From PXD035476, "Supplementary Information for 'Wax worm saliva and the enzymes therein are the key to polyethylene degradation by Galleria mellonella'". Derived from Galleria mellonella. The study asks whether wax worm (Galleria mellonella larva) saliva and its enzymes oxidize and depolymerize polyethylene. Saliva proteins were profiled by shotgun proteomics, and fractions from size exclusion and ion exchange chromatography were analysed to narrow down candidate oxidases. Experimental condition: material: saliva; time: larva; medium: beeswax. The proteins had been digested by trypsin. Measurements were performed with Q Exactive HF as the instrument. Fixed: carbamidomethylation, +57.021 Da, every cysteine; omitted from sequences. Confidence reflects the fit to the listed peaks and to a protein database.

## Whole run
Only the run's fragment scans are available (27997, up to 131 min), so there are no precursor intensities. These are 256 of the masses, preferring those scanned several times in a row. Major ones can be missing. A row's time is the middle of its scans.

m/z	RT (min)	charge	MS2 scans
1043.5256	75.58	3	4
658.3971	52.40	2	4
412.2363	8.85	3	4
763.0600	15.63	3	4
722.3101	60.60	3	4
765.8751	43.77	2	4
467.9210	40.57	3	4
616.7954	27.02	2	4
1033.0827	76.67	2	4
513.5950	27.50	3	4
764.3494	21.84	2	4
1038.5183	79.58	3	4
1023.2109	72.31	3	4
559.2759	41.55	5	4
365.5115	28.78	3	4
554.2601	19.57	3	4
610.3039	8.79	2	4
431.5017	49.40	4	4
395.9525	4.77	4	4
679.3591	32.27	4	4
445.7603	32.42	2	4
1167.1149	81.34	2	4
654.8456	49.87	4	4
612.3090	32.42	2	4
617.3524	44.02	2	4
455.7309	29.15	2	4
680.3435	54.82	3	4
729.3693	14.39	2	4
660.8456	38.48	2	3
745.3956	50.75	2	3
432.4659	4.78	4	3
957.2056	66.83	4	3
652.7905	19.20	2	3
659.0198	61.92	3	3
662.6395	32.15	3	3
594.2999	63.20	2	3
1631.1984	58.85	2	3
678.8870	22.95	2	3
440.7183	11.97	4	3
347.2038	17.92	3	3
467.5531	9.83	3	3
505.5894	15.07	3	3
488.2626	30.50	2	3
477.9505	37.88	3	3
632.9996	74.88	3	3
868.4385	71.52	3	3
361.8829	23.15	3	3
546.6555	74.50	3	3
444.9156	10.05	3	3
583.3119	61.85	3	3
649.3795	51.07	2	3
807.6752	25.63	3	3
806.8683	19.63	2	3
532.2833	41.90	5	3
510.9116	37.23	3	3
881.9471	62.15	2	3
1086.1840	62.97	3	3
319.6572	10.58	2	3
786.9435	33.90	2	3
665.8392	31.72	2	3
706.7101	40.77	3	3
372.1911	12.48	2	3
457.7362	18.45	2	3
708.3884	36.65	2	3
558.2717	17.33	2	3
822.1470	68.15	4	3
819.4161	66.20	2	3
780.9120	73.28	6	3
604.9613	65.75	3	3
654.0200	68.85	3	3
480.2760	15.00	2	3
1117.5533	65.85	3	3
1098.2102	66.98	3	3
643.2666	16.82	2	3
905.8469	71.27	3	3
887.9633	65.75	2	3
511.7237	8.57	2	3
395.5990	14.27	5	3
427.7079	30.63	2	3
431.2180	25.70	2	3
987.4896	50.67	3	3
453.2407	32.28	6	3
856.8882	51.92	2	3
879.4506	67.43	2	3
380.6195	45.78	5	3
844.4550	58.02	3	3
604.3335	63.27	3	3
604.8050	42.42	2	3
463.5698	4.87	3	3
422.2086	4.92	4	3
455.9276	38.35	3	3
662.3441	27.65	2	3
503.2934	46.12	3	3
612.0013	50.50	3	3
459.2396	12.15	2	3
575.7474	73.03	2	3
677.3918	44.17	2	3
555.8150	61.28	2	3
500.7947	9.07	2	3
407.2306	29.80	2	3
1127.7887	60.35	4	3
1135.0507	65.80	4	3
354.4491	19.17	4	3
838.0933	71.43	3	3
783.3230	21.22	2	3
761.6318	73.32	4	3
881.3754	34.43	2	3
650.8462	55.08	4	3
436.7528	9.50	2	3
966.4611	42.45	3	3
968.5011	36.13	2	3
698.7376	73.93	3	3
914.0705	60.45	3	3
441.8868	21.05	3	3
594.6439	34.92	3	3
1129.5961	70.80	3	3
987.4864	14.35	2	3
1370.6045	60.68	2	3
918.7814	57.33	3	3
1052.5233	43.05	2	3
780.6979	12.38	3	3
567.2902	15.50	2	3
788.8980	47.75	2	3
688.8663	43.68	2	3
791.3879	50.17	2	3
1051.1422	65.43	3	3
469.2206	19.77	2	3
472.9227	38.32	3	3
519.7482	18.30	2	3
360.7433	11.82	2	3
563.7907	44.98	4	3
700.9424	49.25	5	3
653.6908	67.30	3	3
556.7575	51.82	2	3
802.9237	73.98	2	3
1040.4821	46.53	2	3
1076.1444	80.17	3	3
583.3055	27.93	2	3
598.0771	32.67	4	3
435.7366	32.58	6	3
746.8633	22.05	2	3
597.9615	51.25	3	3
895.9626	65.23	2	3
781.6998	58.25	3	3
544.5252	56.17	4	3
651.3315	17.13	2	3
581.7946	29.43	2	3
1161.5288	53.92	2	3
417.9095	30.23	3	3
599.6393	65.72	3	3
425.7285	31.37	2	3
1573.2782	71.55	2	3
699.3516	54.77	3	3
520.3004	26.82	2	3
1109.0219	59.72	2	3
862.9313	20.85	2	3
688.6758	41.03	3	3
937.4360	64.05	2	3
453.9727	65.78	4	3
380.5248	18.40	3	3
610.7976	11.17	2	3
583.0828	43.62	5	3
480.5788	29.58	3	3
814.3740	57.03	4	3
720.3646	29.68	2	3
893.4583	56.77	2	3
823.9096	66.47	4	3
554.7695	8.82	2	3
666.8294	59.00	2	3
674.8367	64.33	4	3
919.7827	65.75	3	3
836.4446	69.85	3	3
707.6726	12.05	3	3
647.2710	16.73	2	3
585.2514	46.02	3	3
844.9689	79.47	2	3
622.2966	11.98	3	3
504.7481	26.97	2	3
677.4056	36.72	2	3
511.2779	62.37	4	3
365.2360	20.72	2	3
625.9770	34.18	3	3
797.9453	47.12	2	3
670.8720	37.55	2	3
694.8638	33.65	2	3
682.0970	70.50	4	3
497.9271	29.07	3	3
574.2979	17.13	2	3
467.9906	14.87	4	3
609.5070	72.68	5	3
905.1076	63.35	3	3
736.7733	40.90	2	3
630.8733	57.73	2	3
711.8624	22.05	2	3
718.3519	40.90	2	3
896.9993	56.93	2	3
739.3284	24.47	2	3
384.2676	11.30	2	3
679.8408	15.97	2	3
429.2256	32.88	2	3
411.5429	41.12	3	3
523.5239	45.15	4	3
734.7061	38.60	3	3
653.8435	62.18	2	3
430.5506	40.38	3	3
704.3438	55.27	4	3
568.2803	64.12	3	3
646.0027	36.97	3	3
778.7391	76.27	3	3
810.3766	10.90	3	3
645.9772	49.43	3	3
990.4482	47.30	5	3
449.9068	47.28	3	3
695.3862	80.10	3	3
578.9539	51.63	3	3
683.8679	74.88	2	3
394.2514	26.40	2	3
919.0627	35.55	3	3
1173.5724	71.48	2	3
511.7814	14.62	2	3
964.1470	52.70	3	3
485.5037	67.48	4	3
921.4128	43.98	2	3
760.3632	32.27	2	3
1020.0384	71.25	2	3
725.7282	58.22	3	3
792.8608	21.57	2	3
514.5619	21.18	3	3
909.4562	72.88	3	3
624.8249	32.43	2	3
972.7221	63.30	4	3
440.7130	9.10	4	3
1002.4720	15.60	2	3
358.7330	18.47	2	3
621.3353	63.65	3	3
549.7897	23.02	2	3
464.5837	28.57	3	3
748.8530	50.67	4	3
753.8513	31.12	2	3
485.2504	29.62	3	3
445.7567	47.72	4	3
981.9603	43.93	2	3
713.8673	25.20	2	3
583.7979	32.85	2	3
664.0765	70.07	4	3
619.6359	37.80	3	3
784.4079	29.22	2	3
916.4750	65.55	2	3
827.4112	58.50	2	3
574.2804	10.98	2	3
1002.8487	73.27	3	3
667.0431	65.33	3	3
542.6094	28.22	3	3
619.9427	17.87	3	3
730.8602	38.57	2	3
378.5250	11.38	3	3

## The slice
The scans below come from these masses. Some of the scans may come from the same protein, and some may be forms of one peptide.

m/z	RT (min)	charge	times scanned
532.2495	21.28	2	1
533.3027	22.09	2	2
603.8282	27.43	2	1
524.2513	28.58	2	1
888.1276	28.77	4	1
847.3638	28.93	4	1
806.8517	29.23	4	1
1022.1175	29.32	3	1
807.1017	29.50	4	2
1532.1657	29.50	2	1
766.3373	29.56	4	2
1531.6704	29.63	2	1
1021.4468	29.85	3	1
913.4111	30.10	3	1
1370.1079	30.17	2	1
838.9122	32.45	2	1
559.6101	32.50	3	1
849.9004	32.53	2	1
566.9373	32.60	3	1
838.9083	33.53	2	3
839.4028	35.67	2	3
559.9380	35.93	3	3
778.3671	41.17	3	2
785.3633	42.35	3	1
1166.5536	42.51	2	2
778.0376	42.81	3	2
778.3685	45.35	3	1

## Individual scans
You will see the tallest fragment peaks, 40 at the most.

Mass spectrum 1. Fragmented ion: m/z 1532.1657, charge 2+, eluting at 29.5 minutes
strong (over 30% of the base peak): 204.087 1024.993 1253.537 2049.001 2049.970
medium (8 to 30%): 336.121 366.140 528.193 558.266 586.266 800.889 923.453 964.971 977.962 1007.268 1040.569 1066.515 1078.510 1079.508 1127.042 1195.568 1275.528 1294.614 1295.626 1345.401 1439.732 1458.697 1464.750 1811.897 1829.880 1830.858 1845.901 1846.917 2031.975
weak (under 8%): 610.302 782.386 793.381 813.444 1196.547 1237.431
Assignments: 204.087 oxonium HexNAc | 336.121 b3 | 366.140 oxonium HexHexNAc | 528.193 oxonium Hex2HexNAc | 586.266 b5 | 610.302 internal PVFHE | 782.386 b7 | 793.381 b14 2+ | 923.453 Y0 2+ | 1024.993 Y1 2+ | 1066.515 b9 | 1195.568 b10 | 1845.901 Y0 | 1846.917 Y0 isotope
Proposed peptide: DYGLHPVFHEVYGAN[Glycan:HexNAc2Hex5]K isolated at M+1
Confidence: 90%
Protein: Transferrin (LOC113509694, Q6UQ29)

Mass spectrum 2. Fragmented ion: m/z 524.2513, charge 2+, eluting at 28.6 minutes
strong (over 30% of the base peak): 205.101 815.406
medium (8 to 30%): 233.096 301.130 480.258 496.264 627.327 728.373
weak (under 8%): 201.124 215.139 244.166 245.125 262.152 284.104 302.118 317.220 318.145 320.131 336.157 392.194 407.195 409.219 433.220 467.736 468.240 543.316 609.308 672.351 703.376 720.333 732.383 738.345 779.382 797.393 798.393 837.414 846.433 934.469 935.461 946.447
Assignments: 205.101 a2 | 233.096 b2 | 245.125 y2-NH3 | 262.152 y2 | 302.118 b3-H2O | 318.145 internal STF-H2O | 320.131 b3 | 336.157 internal STF | 392.194 y3-NH3 | 407.195 internal STFA | 409.219 y3 | 480.258 y4 | 627.327 y5 | 728.373 y6 | 797.393 y7-H2O | 798.393 y7-H2O isotope | 815.406 y7 | 946.447 y8
Proposed peptide: TMSTFAFSR
Confidence: 99%
Protein: Transferrin (LOC113509694, Q6UQ29)

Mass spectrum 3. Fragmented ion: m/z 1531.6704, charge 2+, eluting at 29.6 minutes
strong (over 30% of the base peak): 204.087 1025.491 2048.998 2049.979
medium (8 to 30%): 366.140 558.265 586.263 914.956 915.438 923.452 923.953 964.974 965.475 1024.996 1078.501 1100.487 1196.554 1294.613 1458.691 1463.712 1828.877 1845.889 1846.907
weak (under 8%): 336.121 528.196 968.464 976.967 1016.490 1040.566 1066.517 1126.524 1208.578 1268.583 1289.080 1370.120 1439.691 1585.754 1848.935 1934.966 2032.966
Assignments: 204.087 oxonium HexNAc | 336.121 b3 | 366.140 oxonium HexHexNAc | 528.196 oxonium Hex2HexNAc | 586.263 b5 | 923.452 Y0 2+ | 923.953 Y0 2+ isotope | 1024.996 Y1 2+ | 1025.491 Y1 2+ isotope | 1066.517 b9 | 1439.691 b12-H2O | 1585.754 b14 | 1845.889 Y0 | 1846.907 Y0 isotope | 2048.998 Y1
Proposed peptide: DYGLHPVFHEVYGAN[Glycan:HexNAc2Hex5]K
Confidence: 90%
Protein: Transferrin (LOC113509694, Q6UQ29)

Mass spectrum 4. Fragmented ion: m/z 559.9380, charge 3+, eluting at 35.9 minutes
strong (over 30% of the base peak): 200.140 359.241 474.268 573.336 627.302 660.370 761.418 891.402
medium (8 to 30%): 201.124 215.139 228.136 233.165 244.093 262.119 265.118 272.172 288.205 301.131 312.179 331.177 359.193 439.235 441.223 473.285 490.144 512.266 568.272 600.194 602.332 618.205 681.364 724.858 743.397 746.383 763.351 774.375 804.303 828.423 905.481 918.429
Assignments: 200.140 internal VQ-CO | 215.139 internal LT | 228.136 internal VQ | 244.093 internal QD | 288.205 y2 | 359.241 y3 | 474.268 y4 | 573.336 y5 | 660.370 y6 | 761.418 y7 | 804.303 b8
Proposed peptide: SVQDN[Deamidated]GSDLTSVDALR
Confidence: 85%
Protein: Transferrin (LOC113509694, Q6UQ29)

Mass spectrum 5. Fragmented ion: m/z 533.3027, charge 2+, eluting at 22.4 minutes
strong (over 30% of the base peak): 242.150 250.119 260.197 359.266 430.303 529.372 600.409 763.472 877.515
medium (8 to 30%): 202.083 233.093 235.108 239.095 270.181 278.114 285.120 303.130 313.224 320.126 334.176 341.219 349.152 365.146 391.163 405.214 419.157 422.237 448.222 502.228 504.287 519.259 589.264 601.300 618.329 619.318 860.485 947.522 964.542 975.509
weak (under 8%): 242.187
Assignments: 202.083 internal SN | 235.108 internal YA | 242.150 internal AVA | 242.187 y2-H2O | 250.119 internal NY-CO | 260.197 y2 | 270.181 internal VAV | 278.114 internal NY | 285.120 b3-H2O | 303.130 b3 | 334.176 internal YAV | 341.219 internal AVAV | 349.152 internal NYA | 359.266 y3 | 365.146 internal SNY | 405.214 internal YAVA | 430.303 y4 | 448.222 internal NYAV | 529.372 y5 | 600.409 y6 | 763.472 y7 | 860.485 y8-NH3 | 877.515 y8 | 947.522 y9-NH3 | 964.542 y9
Proposed peptide: TSNYAVAVIK
Confidence: 99%
Protein: Transferrin (LOC113509694, Q6UQ29)

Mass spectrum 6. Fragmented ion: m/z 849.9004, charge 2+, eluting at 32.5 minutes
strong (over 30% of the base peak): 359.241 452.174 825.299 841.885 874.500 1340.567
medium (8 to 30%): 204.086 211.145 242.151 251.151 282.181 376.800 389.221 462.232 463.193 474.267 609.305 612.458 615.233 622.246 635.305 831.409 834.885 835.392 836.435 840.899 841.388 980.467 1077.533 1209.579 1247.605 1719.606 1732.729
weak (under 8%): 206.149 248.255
Assignments: 359.241 y3 | 452.174 b4 | 474.267 y4 | 825.299 b8 | 840.899 parent-H2O 2+ | 841.388 parent-NH3 2+ | 841.885 parent-NH3 2+ isotope | 874.500 y8 | 1340.567 b13
Proposed peptide: SVQDNGSDLTSVDALR + a sodium ion in place of a proton (+21.982 Da) (site open)
Confidence: 40%
Protein: Transferrin (LOC113509694, Q6UQ29), if the peptide is right

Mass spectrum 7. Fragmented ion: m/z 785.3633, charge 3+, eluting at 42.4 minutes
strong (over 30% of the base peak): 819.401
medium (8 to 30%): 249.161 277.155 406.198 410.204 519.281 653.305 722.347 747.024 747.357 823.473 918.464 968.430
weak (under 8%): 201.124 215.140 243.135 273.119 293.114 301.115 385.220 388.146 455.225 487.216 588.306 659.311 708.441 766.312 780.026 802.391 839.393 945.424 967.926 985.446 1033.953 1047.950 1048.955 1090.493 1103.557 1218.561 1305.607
Assignments: 201.124 a2 | 385.220 b3 | 708.441 b6 | 747.024 y18 3+ | 747.357 y18 3+ isotope | 766.312 y12 2+ | 823.473 b7 | 967.926 b16 2+ | 968.430 b16 2+ isotope | 985.446 y16 2+ | 1047.950 b17 2+
Proposed peptide: DIRPILDCVQQNSDEECLK and a sodium ion in place of a proton (+21.982 Da), position not fixed by the fragments
Confidence: 40%
Protein: Transferrin (LOC113509694, Q6UQ29), if the peptide is right

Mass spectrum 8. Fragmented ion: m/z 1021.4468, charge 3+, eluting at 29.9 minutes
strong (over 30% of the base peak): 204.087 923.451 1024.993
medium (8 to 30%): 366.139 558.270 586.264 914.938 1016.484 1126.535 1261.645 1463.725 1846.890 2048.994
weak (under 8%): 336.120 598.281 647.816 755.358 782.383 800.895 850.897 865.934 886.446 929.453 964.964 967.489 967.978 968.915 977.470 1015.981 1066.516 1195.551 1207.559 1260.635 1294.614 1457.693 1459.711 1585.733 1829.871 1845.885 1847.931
Assignments: 204.087 oxonium HexNAc | 336.120 b3 | 366.139 oxonium HexHexNAc | 558.270 a5 | 586.264 b5 | 598.281 b10 2+ | 647.816 b11 2+ | 782.383 b7 | 865.934 y15 2+ | 923.451 Y0 2+ | 929.453 b8 | 1024.993 Y1 2+ | 1066.516 b9 | 1126.535 Y2 2+ | 1195.551 b10 | 1207.559 Y3 2+ | 1260.635 y11 | 1261.645 y11 isotope | 1294.614 b11 | 1457.693 b12 | 1585.733 b14 | 1845.885 Y0 | 1846.890 Y0 isotope | 2048.994 Y1
Proposed peptide: DYGLHPVFHEVYGAN[Glycan:HexNAc2Hex5]K
Confidence: 90%
Protein: Transferrin (LOC113509694, Q6UQ29)

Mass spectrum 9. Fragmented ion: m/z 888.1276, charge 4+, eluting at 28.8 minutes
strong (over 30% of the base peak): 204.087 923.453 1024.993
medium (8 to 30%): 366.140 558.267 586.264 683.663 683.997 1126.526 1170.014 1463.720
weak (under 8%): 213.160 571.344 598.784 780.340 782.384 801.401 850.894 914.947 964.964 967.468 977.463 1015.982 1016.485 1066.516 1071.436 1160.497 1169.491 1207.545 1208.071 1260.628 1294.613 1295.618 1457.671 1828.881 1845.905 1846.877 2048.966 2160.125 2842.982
Assignments: 204.087 oxonium HexNAc | 366.140 oxonium HexHexNAc | 558.267 a5 | 586.264 b5 | 683.663 Y1 3+ | 683.997 Y1 3+ isotope | 782.384 b7 | 923.453 Y0 2+ | 1024.993 Y1 2+ | 1066.516 b9 | 1126.526 Y2 2+ | 1207.545 Y3 2+ | 1260.628 y11 | 1294.613 b11 | 1295.618 b11 isotope | 1457.671 b12 | 1845.905 Y0 | 2048.966 Y1
Proposed peptide: DYGLHPVFHEVYGAN[Glycan:HexNAc2Hex8]K isolated at M+1
Confidence: 90%
Protein: Transferrin (LOC113509694, Q6UQ29)

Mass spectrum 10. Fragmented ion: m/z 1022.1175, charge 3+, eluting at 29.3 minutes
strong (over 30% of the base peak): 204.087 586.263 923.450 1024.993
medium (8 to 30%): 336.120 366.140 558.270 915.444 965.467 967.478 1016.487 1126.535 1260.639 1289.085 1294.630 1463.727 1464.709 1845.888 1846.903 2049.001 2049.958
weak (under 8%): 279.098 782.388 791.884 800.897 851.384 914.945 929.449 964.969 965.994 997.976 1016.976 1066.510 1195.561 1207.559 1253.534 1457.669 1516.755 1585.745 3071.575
Assignments: 204.087 oxonium HexNAc | 279.098 b2 | 336.120 b3 | 366.140 oxonium HexHexNAc | 558.270 a5 | 586.263 b5 | 782.388 b7 | 923.450 Y0 2+ | 929.449 b8 | 1024.993 Y1 2+ | 1066.510 b9 | 1126.535 Y2 2+ | 1195.561 b10 | 1207.559 Y3 2+ | 1260.639 y11 | 1294.630 b11 | 1457.669 b12 | 1585.745 b14 | 1845.888 Y0 | 1846.903 Y0 isotope | 2049.001 Y1
Proposed peptide: DYGLHPVFHEVYGAN[Glycan:HexNAc2Hex5]K isolated at M+2
Confidence: 90%
Protein: Transferrin (LOC113509694, Q6UQ29)

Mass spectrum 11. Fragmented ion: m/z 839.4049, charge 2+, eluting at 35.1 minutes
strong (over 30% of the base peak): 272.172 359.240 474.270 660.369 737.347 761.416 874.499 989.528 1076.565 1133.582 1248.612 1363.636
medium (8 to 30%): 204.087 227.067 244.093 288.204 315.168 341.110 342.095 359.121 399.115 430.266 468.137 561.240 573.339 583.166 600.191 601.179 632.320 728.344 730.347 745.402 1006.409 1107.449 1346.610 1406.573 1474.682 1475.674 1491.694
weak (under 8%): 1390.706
Same neutral mass as scan 4, in a different charge state. The peaks in common include that scan's y2, y3, y4, y5, y6 and y7.
Assignments: 244.093 internal QD | 288.204 y2 | 315.168 b3 | 359.121 internal QDN[Deamidated] | 359.240 y3 | 474.270 y4 | 573.339 y5 | 660.369 y6 | 737.347 y14-H2O 2+ | 761.416 y7 | 874.499 y8 | 989.528 y9 | 1076.565 y10 | 1133.582 y11 | 1248.612 y12 | 1346.610 y13-NH3 | 1363.636 y13 | 1474.682 y14-NH3 | 1475.674 y14-NH3 isotope | 1491.694 y14
Proposed peptide: SVQDN[Deamidated]GSDLTSVDALR
Confidence: 99%
Protein: Transferrin (LOC113509694, Q6UQ29)

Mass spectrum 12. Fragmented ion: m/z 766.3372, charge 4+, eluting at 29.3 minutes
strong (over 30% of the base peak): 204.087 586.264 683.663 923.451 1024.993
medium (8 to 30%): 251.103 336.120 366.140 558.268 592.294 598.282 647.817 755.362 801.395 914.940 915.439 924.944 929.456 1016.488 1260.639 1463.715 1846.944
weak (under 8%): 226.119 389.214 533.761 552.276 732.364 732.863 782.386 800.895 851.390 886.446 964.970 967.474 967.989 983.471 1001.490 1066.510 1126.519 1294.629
Assignments: 204.087 oxonium HexNAc | 251.103 a2 | 336.120 b3 | 366.140 oxonium HexHexNAc | 389.214 y4 | 533.761 b9 2+ | 552.276 y5 | 558.268 a5 | 586.264 b5 | 598.282 b10 2+ | 647.817 b11 2+ | 683.663 Y1 3+ | 782.386 b7 | 923.451 Y0 2+ | 929.456 b8 | 1024.993 Y1 2+ | 1066.510 b9 | 1260.639 y11 | 1294.629 b11
Proposed peptide: DYGLHPVFHEVYGAN[Glycan:HexNAc2Hex5]K
Confidence: 90%
Protein: Transferrin (LOC113509694, Q6UQ29)

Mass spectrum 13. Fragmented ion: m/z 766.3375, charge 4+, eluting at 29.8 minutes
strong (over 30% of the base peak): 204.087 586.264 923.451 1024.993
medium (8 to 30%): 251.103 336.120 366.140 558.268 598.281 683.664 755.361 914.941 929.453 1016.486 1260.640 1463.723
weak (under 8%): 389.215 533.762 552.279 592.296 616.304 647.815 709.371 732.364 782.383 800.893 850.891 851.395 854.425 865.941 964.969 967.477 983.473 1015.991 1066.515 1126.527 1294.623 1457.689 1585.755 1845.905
Assignments: 204.087 oxonium HexNAc | 251.103 a2 | 336.120 b3 | 366.140 oxonium HexHexNAc | 389.215 y4 | 533.762 b9 2+ | 552.279 y5 | 558.268 a5 | 586.264 b5 | 598.281 b10 2+ | 647.815 b11 2+ | 683.664 Y1 3+ | 709.371 internal PVFHEV | 782.383 b7 | 865.941 y15 2+ | 923.451 Y0 2+ | 929.453 b8 | 1024.993 Y1 2+ | 1066.515 b9 | 1126.527 Y2 2+ | 1260.640 y11 | 1294.623 b11 | 1457.689 b12 | 1585.755 b14 | 1845.905 Y0
Proposed peptide: DYGLHPVFHEVYGAN[Glycan:HexNAc2Hex5]K
Confidence: 90%
Protein: Transferrin (LOC113509694, Q6UQ29)

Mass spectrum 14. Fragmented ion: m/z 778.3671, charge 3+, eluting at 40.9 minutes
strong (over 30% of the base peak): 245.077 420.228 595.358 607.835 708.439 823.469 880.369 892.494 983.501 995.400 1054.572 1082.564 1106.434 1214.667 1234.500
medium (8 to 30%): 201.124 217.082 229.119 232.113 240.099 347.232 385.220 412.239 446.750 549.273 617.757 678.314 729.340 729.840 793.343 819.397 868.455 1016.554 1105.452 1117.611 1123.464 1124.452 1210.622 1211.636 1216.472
Assignments: 201.124 a2 | 217.082 internal DE-CO | 229.119 b2 | 245.077 internal DE | 385.220 b3 | 412.239 b7 2+ | 420.228 y3 | 549.273 y4 | 595.358 b5 | 617.757 y10-NH3 2+ | 678.314 y5 | 708.439 b6 | 793.343 y6 | 823.469 b7 | 880.369 y7 | 983.501 b8 | 995.400 y8 | 1054.572 a9 | 1082.564 b9 | 1105.452 y9-H2O | 1106.434 y9-NH3 | 1123.464 y9 | 1210.622 b10 | 1211.636 b10 isotope | 1234.500 y10-NH3
Proposed peptide: DIRPILDCVQQN[Deamidated]SDEECLK
Confidence: 99%
Protein: Transferrin (LOC113509694, Q6UQ29)

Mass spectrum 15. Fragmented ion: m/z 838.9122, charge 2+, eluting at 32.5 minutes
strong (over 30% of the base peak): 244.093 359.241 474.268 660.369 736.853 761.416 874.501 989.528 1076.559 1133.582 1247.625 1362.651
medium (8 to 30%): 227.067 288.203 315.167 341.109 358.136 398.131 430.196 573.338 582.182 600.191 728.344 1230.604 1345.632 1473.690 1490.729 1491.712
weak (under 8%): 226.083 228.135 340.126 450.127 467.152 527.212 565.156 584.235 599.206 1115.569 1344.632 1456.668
Compared with scan 4, this peptide measures about 0.98 Da lighter. Recurring here: scan 4's y2, y3, y4, y5, y6 and y7.
Assignments: 228.135 internal VQ | 244.093 internal QD | 288.203 y2 | 315.167 b3 | 358.136 internal QDN | 359.241 y3 | 430.196 b4 | 474.268 y4 | 527.212 b5-NH3 | 573.338 y5 | 584.235 b6-NH3 | 660.369 y6 | 736.853 y14-H2O 2+ | 761.416 y7 | 874.501 y8 | 989.528 y9 | 1076.559 y10 | 1115.569 y11-H2O | 1133.582 y11 | 1230.604 y12-NH3 | 1247.625 y12 | 1344.632 y13-H2O | 1345.632 y13-NH3 | 1362.651 y13 | 1473.690 y14-NH3
Proposed peptide: SVQDNGSDLTSVDALR
Confidence: 99%
Protein: Transferrin (LOC113509694, Q6UQ29)

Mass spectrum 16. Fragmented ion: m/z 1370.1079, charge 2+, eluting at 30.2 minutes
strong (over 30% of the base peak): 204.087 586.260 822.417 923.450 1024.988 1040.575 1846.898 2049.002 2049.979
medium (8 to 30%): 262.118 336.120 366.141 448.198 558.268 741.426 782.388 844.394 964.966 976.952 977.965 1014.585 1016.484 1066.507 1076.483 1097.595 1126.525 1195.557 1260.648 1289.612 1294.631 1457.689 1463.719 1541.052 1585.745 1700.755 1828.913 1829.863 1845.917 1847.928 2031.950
Assignments: 204.087 oxonium HexNAc | 336.120 b3 | 366.141 oxonium HexHexNAc | 558.268 a5 | 586.260 b5 | 782.388 b7 | 923.450 Y0 2+ | 1024.988 Y1 2+ | 1066.507 b9 | 1126.525 Y2 2+ | 1195.557 b10 | 1260.648 y11 | 1294.631 b11 | 1457.689 b12 | 1585.745 b14 | 1845.917 Y0 | 2049.002 Y1
Proposed peptide: DYGLHPVFHEVYGAN[Glycan:HexNAc2Hex3]K isolated at M+1
Confidence: 90%
Protein: Transferrin (LOC113509694, Q6UQ29)

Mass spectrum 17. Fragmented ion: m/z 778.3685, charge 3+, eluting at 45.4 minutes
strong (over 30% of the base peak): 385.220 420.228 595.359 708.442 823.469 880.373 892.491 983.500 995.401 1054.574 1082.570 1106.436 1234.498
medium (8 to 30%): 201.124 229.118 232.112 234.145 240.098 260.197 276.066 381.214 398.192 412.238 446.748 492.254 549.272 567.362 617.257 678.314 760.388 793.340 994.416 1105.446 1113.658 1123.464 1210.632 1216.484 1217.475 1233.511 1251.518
The same precursor as scan 14, but 4 min later. Recurring here: that scan's b10, y3, y4, y5, y6, y7, y8 and y9.
Assignments: 201.124 a2 | 229.118 b2 | 260.197 y2 | 276.066 internal DC | 385.220 b3 | 412.238 b7 2+ | 420.228 y3 | 492.254 b8 2+ | 549.272 y4 | 567.362 a5 | 595.359 b5 | 617.257 y10-H2O 2+ | 678.314 y5 | 708.442 b6 | 793.340 y6 | 823.469 b7 | 880.373 y7 | 983.500 b8 | 995.401 y8 | 1054.574 a9 | 1082.570 b9 | 1105.446 y9-H2O | 1106.436 y9-NH3 | 1123.464 y9 | 1210.632 b10 | 1233.511 y10-H2O | 1234.498 y10-NH3 | 1251.518 y10
Proposed peptide: DIRPILDCVQQN[Deamidated]SDEECLK
Confidence: 98%
Protein: Transferrin (LOC113509694, Q6UQ29)

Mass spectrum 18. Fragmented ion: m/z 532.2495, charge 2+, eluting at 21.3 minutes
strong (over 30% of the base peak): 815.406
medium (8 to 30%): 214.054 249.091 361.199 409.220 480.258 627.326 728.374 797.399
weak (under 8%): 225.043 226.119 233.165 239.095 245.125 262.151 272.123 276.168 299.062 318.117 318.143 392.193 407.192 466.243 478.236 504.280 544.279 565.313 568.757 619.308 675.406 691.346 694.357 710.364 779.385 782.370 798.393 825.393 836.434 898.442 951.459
Compared with scan 2, this peptide measures about 16.00 Da heavier. Shared peaks include that scan's y2, y3, y4, y5, y6 and y7. Shifted by that mass: that scan's b2 to 249.091.
Assignments: 245.125 y2-NH3 | 249.091 b2 | 262.151 y2 | 272.123 b3-CH4SO | 392.193 y3-NH3 | 407.192 internal STFA | 409.220 y3 | 480.258 y4 | 627.326 y5 | 710.364 y6-H2O | 728.374 y6 | 797.399 y7-H2O | 815.406 y7 | 898.442 y8-CH4SO
Proposed peptide: TM[Oxidation]STFAFSR
Confidence: 99%
Protein: Transferrin (LOC113509694, Q6UQ29)

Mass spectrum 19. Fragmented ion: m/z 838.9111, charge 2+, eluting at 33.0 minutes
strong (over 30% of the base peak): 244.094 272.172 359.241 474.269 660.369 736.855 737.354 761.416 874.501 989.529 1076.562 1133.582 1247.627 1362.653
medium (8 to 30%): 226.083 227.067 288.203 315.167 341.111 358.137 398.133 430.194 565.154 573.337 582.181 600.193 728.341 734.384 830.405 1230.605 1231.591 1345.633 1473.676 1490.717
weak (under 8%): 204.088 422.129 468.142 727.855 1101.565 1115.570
The same precursor as scan 15. Shared peaks include scan 15's y6, y7, y8, y9, y10, y11, y12 and y13.
Assignments: 244.094 internal QD | 288.203 y2 | 315.167 b3 | 358.137 internal QDN | 359.241 y3 | 430.194 b4 | 474.269 y4 | 573.337 y5 | 660.369 y6 | 736.855 y14-H2O 2+ | 737.354 y14-NH3 2+ | 761.416 y7 | 874.501 y8 | 989.529 y9 | 1076.562 y10 | 1115.570 y11-H2O | 1133.582 y11 | 1230.605 y12-NH3 | 1247.627 y12 | 1345.633 y13-NH3 | 1362.653 y13 | 1473.676 y14-NH3 | 1490.717 y14
Proposed peptide: SVQDNGSDLTSVDALR
Confidence: 99%
Protein: Transferrin (LOC113509694, Q6UQ29)

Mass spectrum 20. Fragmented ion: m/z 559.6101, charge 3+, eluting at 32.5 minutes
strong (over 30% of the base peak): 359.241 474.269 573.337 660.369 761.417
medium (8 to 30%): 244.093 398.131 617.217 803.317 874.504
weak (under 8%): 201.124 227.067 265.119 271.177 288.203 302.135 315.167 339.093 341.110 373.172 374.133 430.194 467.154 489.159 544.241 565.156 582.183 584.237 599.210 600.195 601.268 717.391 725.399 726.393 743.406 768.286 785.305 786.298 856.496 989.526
The same neutral mass as scan 19, in a different charge state. Shared peaks include that scan's y2, y3, y4, y5, y6, y7, y8 and y9.
Assignments: 244.093 internal QD | 271.177 y2-NH3 | 288.203 y2 | 302.135 internal SVD | 315.167 b3 | 359.241 y3 | 373.172 internal GSDL | 374.133 internal DNGS | 430.194 b4 | 474.269 y4 | 544.241 b5 | 573.337 y5 | 584.237 b6-NH3 | 660.369 y6 | 743.406 y7-H2O | 761.417 y7 | 785.305 b8-H2O | 786.298 b8-NH3 | 803.317 b8 | 856.496 y8-H2O | 874.504 y8 | 989.526 y9
Proposed peptide: SVQDNGSDLTSVDALR
Confidence: 99%
Protein: Transferrin (LOC113509694, Q6UQ29)

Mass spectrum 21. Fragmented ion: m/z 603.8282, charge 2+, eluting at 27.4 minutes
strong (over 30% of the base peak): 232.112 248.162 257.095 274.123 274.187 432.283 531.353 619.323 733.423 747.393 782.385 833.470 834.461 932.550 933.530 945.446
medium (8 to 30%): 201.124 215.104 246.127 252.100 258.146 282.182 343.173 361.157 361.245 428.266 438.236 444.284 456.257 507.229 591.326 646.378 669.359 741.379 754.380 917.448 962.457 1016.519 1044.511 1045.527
Assignments: 246.127 a2 | 248.162 y2 | 274.123 b2 | 361.157 internal CVT | 361.245 y3 | 432.283 y4 | 531.353 y5 | 646.378 y6 | 834.461 y8 | 933.530 y9
Proposed peptide: LCVTSN[Deamidated]VALTK
Confidence: 99%
Protein: Transferrin (LOC113509694, Q6UQ29)

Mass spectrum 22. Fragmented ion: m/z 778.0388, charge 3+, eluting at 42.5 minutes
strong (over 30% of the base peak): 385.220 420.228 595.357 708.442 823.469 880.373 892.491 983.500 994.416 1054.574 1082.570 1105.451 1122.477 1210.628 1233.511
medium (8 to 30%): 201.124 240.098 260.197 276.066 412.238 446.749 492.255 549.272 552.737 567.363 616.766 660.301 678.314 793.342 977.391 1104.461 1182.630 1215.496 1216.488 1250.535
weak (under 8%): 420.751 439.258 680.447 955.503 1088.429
Compared with scan 14, the neutral mass is about 0.98 Da lighter. The peaks in common include scan 14's b8, b9, b10, y3, y4, y5, y6 and y7. Moved by the same mass: scan 14's y8 to 994.416, y9 to 1122.477.
Assignments: 201.124 a2 | 260.197 y2 | 276.066 internal DC | 385.220 b3 | 412.238 b7 2+ | 420.228 y3 | 439.258 internal PILD | 492.255 b8 2+ | 549.272 y4 | 552.737 y9-H2O 2+ | 567.363 a5 | 595.357 b5 | 616.766 y10-H2O 2+ | 660.301 y5-H2O | 678.314 y5 | 680.447 a6 | 708.442 b6 | 793.342 y6 | 823.469 b7 | 880.373 y7 | 955.503 a8 | 977.391 y8-NH3 | 983.500 b8 | 994.416 y8 | 1054.574 a9 | 1082.570 b9 | 1104.461 y9-H2O | 1105.451 y9-NH3 | 1122.477 y9 | 1182.630 a10 | 1210.628 b10 | 1233.511 y10-NH3 | 1250.535 y10
Proposed peptide: DIRPILDCVQQNSDEECLK
Confidence: 99%
Protein: Transferrin (LOC113509694, Q6UQ29)

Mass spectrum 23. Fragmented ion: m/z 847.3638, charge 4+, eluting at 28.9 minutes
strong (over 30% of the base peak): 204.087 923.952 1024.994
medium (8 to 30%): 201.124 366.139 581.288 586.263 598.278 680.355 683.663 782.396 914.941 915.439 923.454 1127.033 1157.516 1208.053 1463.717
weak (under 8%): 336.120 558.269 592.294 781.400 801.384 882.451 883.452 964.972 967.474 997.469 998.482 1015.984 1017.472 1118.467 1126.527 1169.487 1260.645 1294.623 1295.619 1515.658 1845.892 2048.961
Assignments: 204.087 oxonium HexNAc | 336.120 b3 | 366.139 oxonium HexHexNAc | 558.269 a5 | 586.263 b5 | 598.278 b10 2+ | 683.663 Y1 3+ | 782.396 b7 | 923.454 Y0 2+ | 923.952 Y0 2+ isotope | 1024.994 Y1 2+ | 1126.527 Y2 2+ | 1127.033 Y2 2+ isotope | 1260.645 y11 | 1294.623 b11 | 1295.619 b11 isotope | 1845.892 Y0 | 2048.961 Y1
Proposed peptide: DYGLHPVFHEVYGAN[Glycan:HexNAc2Hex7]K
Confidence: 90%
Protein: Transferrin (LOC113509694, Q6UQ29)

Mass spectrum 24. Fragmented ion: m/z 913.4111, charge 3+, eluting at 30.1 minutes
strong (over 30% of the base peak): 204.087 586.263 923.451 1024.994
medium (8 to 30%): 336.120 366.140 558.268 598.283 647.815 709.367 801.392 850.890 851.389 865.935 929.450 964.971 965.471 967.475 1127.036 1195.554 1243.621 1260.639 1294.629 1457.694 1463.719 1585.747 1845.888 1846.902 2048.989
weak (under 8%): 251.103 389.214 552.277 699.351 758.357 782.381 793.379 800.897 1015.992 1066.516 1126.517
Assignments: 204.087 oxonium HexNAc | 251.103 a2 | 336.120 b3 | 366.140 oxonium HexHexNAc | 389.214 y4 | 552.277 y5 | 558.268 a5 | 586.263 b5 | 598.283 b10 2+ | 647.815 b11 2+ | 699.351 y12 2+ | 709.367 internal PVFHEV | 782.381 b7 | 793.379 b14 2+ | 865.935 y15 2+ | 923.451 Y0 2+ | 929.450 b8 | 1024.994 Y1 2+ | 1066.516 b9 | 1126.517 Y2 2+ | 1195.554 b10 | 1243.621 y11-NH3 | 1260.639 y11 | 1294.629 b11 | 1457.694 b12 | 1585.747 b14 | 1845.888 Y0 | 1846.902 Y0 isotope | 2048.989 Y1
Proposed peptide: DYGLHPVFHEVYGAN[Glycan:HexNAc2Hex3]K
Confidence: 90%
Protein: Transferrin (LOC113509694, Q6UQ29)

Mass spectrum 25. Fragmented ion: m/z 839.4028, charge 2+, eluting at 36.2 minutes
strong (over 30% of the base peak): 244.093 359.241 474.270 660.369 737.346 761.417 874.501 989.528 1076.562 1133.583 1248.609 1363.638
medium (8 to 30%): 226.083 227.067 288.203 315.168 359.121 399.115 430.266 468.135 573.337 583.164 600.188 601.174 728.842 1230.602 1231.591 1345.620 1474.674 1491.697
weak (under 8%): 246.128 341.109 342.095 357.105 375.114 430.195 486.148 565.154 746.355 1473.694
Same neutral mass as scan 4, at another charge and at about the same time. Recurring here: scan 4's y2, y3, y4, y5, y6 and y7.
Assignments: 244.093 internal QD | 288.203 y2 | 315.168 b3 | 359.121 internal QDN[Deamidated] | 359.241 y3 | 375.114 internal DN[Deamidated]GS | 430.195 b4 | 474.270 y4 | 573.337 y5 | 660.369 y6 | 737.346 y14-H2O 2+ | 746.355 y14 2+ | 761.417 y7 | 874.501 y8 | 989.528 y9 | 1076.562 y10 | 1133.583 y11 | 1230.602 y12-H2O | 1231.591 y12-NH3 | 1248.609 y12 | 1345.620 y13-H2O | 1363.638 y13 | 1473.694 y14-H2O | 1474.674 y14-NH3 | 1491.697 y14
Proposed peptide: SVQDN[Deamidated]GSDLTSVDALR
Confidence: 99%
Protein: Transferrin (LOC113509694, Q6UQ29)

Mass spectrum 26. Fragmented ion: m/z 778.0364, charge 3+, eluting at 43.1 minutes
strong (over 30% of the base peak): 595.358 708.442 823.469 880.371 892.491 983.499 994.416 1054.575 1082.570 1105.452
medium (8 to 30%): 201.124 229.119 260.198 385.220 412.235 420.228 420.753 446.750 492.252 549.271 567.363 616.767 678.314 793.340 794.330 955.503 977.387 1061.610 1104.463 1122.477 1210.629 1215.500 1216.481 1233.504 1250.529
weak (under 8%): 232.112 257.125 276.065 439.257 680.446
The same precursor as scan 22. Shared peaks include scan 22's y3, y4, y5, y6, y7, y8, y9 and y10.
Assignments: 201.124 a2 | 229.119 b2 | 257.125 internal QQ | 260.198 y2 | 276.065 internal DC | 385.220 b3 | 412.235 b7 2+ | 420.228 y3 | 439.257 internal PILD | 492.252 b8 2+ | 549.271 y4 | 567.363 a5 | 595.358 b5 | 616.767 y10-H2O 2+ | 678.314 y5 | 680.446 a6 | 708.442 b6 | 793.340 y6 | 823.469 b7 | 880.371 y7 | 955.503 a8 | 977.387 y8-NH3 | 983.499 b8 | 994.416 y8 | 1054.575 a9 | 1082.570 b9 | 1104.463 y9-H2O | 1105.452 y9-NH3 | 1122.477 y9 | 1210.629 b10 | 1233.504 y10-NH3 | 1250.529 y10
Proposed peptide: DIRPILDCVQQNSDEECLK
Confidence: 99%
Protein: Transferrin (LOC113509694, Q6UQ29)

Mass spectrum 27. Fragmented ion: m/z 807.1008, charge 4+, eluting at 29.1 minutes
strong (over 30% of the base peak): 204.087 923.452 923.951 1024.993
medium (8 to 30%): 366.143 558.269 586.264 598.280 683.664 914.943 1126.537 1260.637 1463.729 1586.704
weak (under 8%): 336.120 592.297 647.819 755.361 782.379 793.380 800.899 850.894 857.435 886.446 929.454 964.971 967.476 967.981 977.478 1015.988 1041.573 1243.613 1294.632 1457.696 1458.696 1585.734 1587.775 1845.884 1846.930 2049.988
Assignments: 204.087 oxonium HexNAc | 336.120 b3 | 366.143 oxonium HexHexNAc | 558.269 a5 | 586.264 b5 | 598.280 b10 2+ | 647.819 b11 2+ | 683.664 Y1 3+ | 782.379 b7 | 793.380 b14 2+ | 857.435 y15-NH3 2+ | 923.452 Y0 2+ | 923.951 Y0 2+ isotope | 929.454 b8 | 1024.993 Y1 2+ | 1126.537 Y2 2+ | 1243.613 y11-NH3 | 1260.637 y11 | 1294.632 b11 | 1457.696 b12 | 1458.696 b12 isotope | 1585.734 b14 | 1845.884 Y0
Proposed peptide: DYGLHPVFHEVYGAN[Glycan:HexNAc2Hex6]K isolated at M+1
Confidence: 90%
Protein: Transferrin (LOC113509694, Q6UQ29)

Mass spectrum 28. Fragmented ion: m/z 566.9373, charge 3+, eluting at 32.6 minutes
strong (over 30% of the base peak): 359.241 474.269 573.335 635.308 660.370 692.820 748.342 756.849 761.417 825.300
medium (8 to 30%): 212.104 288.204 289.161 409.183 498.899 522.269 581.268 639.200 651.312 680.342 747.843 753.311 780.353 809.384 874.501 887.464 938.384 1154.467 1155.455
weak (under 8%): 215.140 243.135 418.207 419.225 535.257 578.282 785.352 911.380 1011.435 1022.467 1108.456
Relative to scan 15, this peptide measures about 21.98 Da heavier. Shared peaks include scan 15's y2, y3, y4, y5, y6, y7 and y8.
Assignments: 215.140 internal LT | 288.204 y2 | 359.241 y3 | 474.269 y4 | 573.335 y5 | 578.282 y11 2+ | 635.308 y12 2+ | 660.370 y6 | 692.820 y13 2+ | 747.843 y14-H2O 2+ | 748.342 y14-NH3 2+ | 756.849 y14 2+ | 761.417 y7 | 825.300 b8 | 874.501 y8 | 938.384 b9 | 1108.456 b11-H2O
Proposed peptide: SVQDNGSDLTSVDALR + a sodium ion in place of a proton (+21.982 Da) (site open)
Confidence: 90%
Protein: Transferrin (LOC113509694, Q6UQ29)

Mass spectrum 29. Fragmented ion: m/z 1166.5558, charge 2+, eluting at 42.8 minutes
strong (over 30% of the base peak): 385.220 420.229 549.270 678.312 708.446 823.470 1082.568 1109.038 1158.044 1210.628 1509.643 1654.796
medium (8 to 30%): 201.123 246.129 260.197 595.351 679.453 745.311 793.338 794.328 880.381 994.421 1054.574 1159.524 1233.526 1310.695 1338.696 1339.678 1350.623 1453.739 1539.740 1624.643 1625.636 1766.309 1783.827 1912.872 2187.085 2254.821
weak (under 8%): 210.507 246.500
The same neutral mass as scan 22, at another charge and at about the same time. The peaks in common include that scan's b10, y2, y3, y4, y5, y6, y7 and y8.
Assignments: 201.123 a2 | 260.197 y2 | 385.220 b3 | 420.229 y3 | 549.270 y4 | 595.351 b5 | 678.312 y5 | 708.446 b6 | 793.338 y6 | 823.470 b7 | 880.381 y7 | 994.421 y8 | 1054.574 a9 | 1082.568 b9 | 1109.038 y18 2+ | 1158.044 parent-NH3 2+ | 1210.628 b10 | 1233.526 y10-NH3 | 1310.695 a11 | 1338.696 b11 | 1509.643 y12 | 1539.740 b13 | 1624.643 y13 | 1625.636 y13 isotope | 1654.796 b14 | 1783.827 b15 | 1912.872 b16
Proposed peptide: DIRPILDCVQQNSDEECLK
Confidence: 99%
Protein: Transferrin (LOC113509694, Q6UQ29)

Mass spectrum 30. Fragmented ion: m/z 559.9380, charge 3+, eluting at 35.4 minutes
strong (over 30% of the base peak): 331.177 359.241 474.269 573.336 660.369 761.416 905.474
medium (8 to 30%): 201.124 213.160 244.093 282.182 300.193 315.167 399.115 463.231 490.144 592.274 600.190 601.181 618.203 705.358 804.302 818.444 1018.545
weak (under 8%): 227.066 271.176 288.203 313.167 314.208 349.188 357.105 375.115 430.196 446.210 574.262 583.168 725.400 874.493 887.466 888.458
The same precursor as scan 4. Recurring here: scan 4's b8, y2, y3, y4, y5, y6 and y7.
Assignments: 244.093 internal QD | 271.176 y2-NH3 | 288.203 y2 | 315.167 b3 | 359.241 y3 | 375.115 internal DN[Deamidated]GS | 430.196 b4 | 474.269 y4 | 573.336 y5 | 660.369 y6 | 761.416 y7 | 804.302 b8 | 874.493 y8
Proposed peptide: SVQDN[Deamidated]GSDLTSVDALR
Confidence: 90%
Protein: Transferrin (LOC113509694, Q6UQ29)

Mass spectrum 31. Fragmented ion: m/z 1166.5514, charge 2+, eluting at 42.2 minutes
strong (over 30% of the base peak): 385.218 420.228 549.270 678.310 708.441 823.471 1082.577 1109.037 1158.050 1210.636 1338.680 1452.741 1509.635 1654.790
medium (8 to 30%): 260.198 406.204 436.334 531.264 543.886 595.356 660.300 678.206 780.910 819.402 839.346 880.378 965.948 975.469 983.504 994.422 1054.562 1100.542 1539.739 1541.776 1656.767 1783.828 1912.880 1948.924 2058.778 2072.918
The same neutral mass as scan 26, at another charge. The peaks in common include that scan's b9, b10, y2, y3, y4, y5, y7 and y8.
Assignments: 260.198 y2 | 385.218 b3 | 420.228 y3 | 531.264 y4-H2O | 549.270 y4 | 595.356 b5 | 660.300 y5-H2O | 678.310 y5 | 708.441 b6 | 823.471 b7 | 880.378 y7 | 965.948 y16-NH3 2+ | 983.504 b8 | 994.422 y8 | 1082.577 b9 | 1100.542 y18-NH3 2+ | 1109.037 y18 2+ | 1158.050 parent-NH3 2+ | 1210.636 b10 | 1338.680 b11 | 1452.741 b12 | 1509.635 y12 | 1539.739 b13 | 1654.790 b14 | 1783.828 b15 | 1912.880 b16 | 2072.918 b17
Proposed peptide: DIRPILDCVQQNSDEECLK
Confidence: 99%
Protein: Transferrin (LOC113509694, Q6UQ29)

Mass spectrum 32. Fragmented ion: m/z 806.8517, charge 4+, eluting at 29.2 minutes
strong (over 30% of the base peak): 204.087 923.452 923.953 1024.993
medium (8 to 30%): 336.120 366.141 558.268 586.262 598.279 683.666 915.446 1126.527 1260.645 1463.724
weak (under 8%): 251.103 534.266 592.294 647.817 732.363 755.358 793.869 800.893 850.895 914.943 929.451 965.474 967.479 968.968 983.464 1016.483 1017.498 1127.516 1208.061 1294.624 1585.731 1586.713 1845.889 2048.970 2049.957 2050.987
Assignments: 204.087 oxonium HexNAc | 251.103 a2 | 336.120 b3 | 366.141 oxonium HexHexNAc | 558.268 a5 | 586.262 b5 | 598.279 b10 2+ | 647.817 b11 2+ | 683.666 Y1 3+ | 923.452 Y0 2+ | 923.953 Y0 2+ isotope | 929.451 b8 | 1024.993 Y1 2+ | 1126.527 Y2 2+ | 1260.645 y11 | 1294.624 b11 | 1585.731 b14 | 1845.889 Y0 | 2048.970 Y1 | 2049.957 Y1 isotope
Proposed peptide: DYGLHPVFHEVYGAN[Glycan:HexNAc2Hex6]K
Confidence: 90%
Protein: Transferrin (LOC113509694, Q6UQ29)

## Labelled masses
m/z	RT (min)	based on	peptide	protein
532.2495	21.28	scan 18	TM[Oxidation]STFAFSR	Transferrin (Q6UQ29)
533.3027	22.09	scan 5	TSNYAVAVIK	Transferrin (Q6UQ29)
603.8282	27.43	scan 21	LCVTSN[Deamidated]VALTK	Transferrin (Q6UQ29)
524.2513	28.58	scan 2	TMSTFAFSR	Transferrin (Q6UQ29)
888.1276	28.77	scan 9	DYGLHPVFHEVYGAN[Glycan:HexNAc2Hex8]K isolated at M+1	Transferrin (Q6UQ29)
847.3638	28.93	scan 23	DYGLHPVFHEVYGAN[Glycan:HexNAc2Hex7]K	Transferrin (Q6UQ29)
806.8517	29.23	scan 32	DYGLHPVFHEVYGAN[Glycan:HexNAc2Hex6]K	Transferrin (Q6UQ29)
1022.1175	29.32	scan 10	DYGLHPVFHEVYGAN[Glycan:HexNAc2Hex5]K isolated at M+2	Transferrin (Q6UQ29)
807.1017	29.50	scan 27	DYGLHPVFHEVYGAN[Glycan:HexNAc2Hex6]K isolated at M+1	Transferrin (Q6UQ29)
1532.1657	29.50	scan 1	DYGLHPVFHEVYGAN[Glycan:HexNAc2Hex5]K isolated at M+1	Transferrin (Q6UQ29)
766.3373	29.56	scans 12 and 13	DYGLHPVFHEVYGAN[Glycan:HexNAc2Hex5]K	Transferrin (Q6UQ29)
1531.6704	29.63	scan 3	DYGLHPVFHEVYGAN[Glycan:HexNAc2Hex5]K	Transferrin (Q6UQ29)
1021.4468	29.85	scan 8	DYGLHPVFHEVYGAN[Glycan:HexNAc2Hex5]K	Transferrin (Q6UQ29)
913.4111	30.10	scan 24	DYGLHPVFHEVYGAN[Glycan:HexNAc2Hex3]K	Transferrin (Q6UQ29)
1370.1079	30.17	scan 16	DYGLHPVFHEVYGAN[Glycan:HexNAc2Hex3]K isolated at M+1	Transferrin (Q6UQ29)
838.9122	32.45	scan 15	SVQDNGSDLTSVDALR	Transferrin (Q6UQ29)
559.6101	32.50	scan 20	SVQDNGSDLTSVDALR	Transferrin (Q6UQ29)
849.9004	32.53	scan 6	SVQDNGSDLTSVDALR, carrying a sodium ion in place of a proton (+21.982 Da) at an undetermined site (only a guess)	Transferrin (Q6UQ29), if the peptide is right
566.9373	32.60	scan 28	SVQDNGSDLTSVDALR and a sodium ion in place of a proton (+21.982 Da), position not fixed by the fragments	Transferrin (Q6UQ29)
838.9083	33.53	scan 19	SVQDNGSDLTSVDALR	Transferrin (Q6UQ29)
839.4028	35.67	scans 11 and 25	SVQDN[Deamidated]GSDLTSVDALR	Transferrin (Q6UQ29)
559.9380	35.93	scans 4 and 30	SVQDN[Deamidated]GSDLTSVDALR	Transferrin (Q6UQ29)
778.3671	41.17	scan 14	DIRPILDCVQQN[Deamidated]SDEECLK	Transferrin (Q6UQ29)
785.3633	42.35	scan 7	DIRPILDCVQQNSDEECLK plus a sodium ion in place of a proton (+21.982 Da), site not determined (only a guess)	Transferrin (Q6UQ29), if the peptide is right
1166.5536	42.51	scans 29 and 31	DIRPILDCVQQNSDEECLK	Transferrin (Q6UQ29)
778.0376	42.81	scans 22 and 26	DIRPILDCVQQNSDEECLK	Transferrin (Q6UQ29)
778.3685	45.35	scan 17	DIRPILDCVQQN[Deamidated]SDEECLK	Transferrin (Q6UQ29)

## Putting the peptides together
- Scans 1, 2, 3, 4, 5, 8, 9, 10, 11, 12, 13, 14, 15, 16, 17, 18, 19, 20, 21, 22, 23, 24, 25, 26, 27, 28, 29, 30, 31 and 32: 6 peptides of Transferrin (LOC113509694, Q6UQ29). These scans cover residues 372-382, 385-428 and 435-460 of its 680 residues. Scans 6 and 7 may belong here too.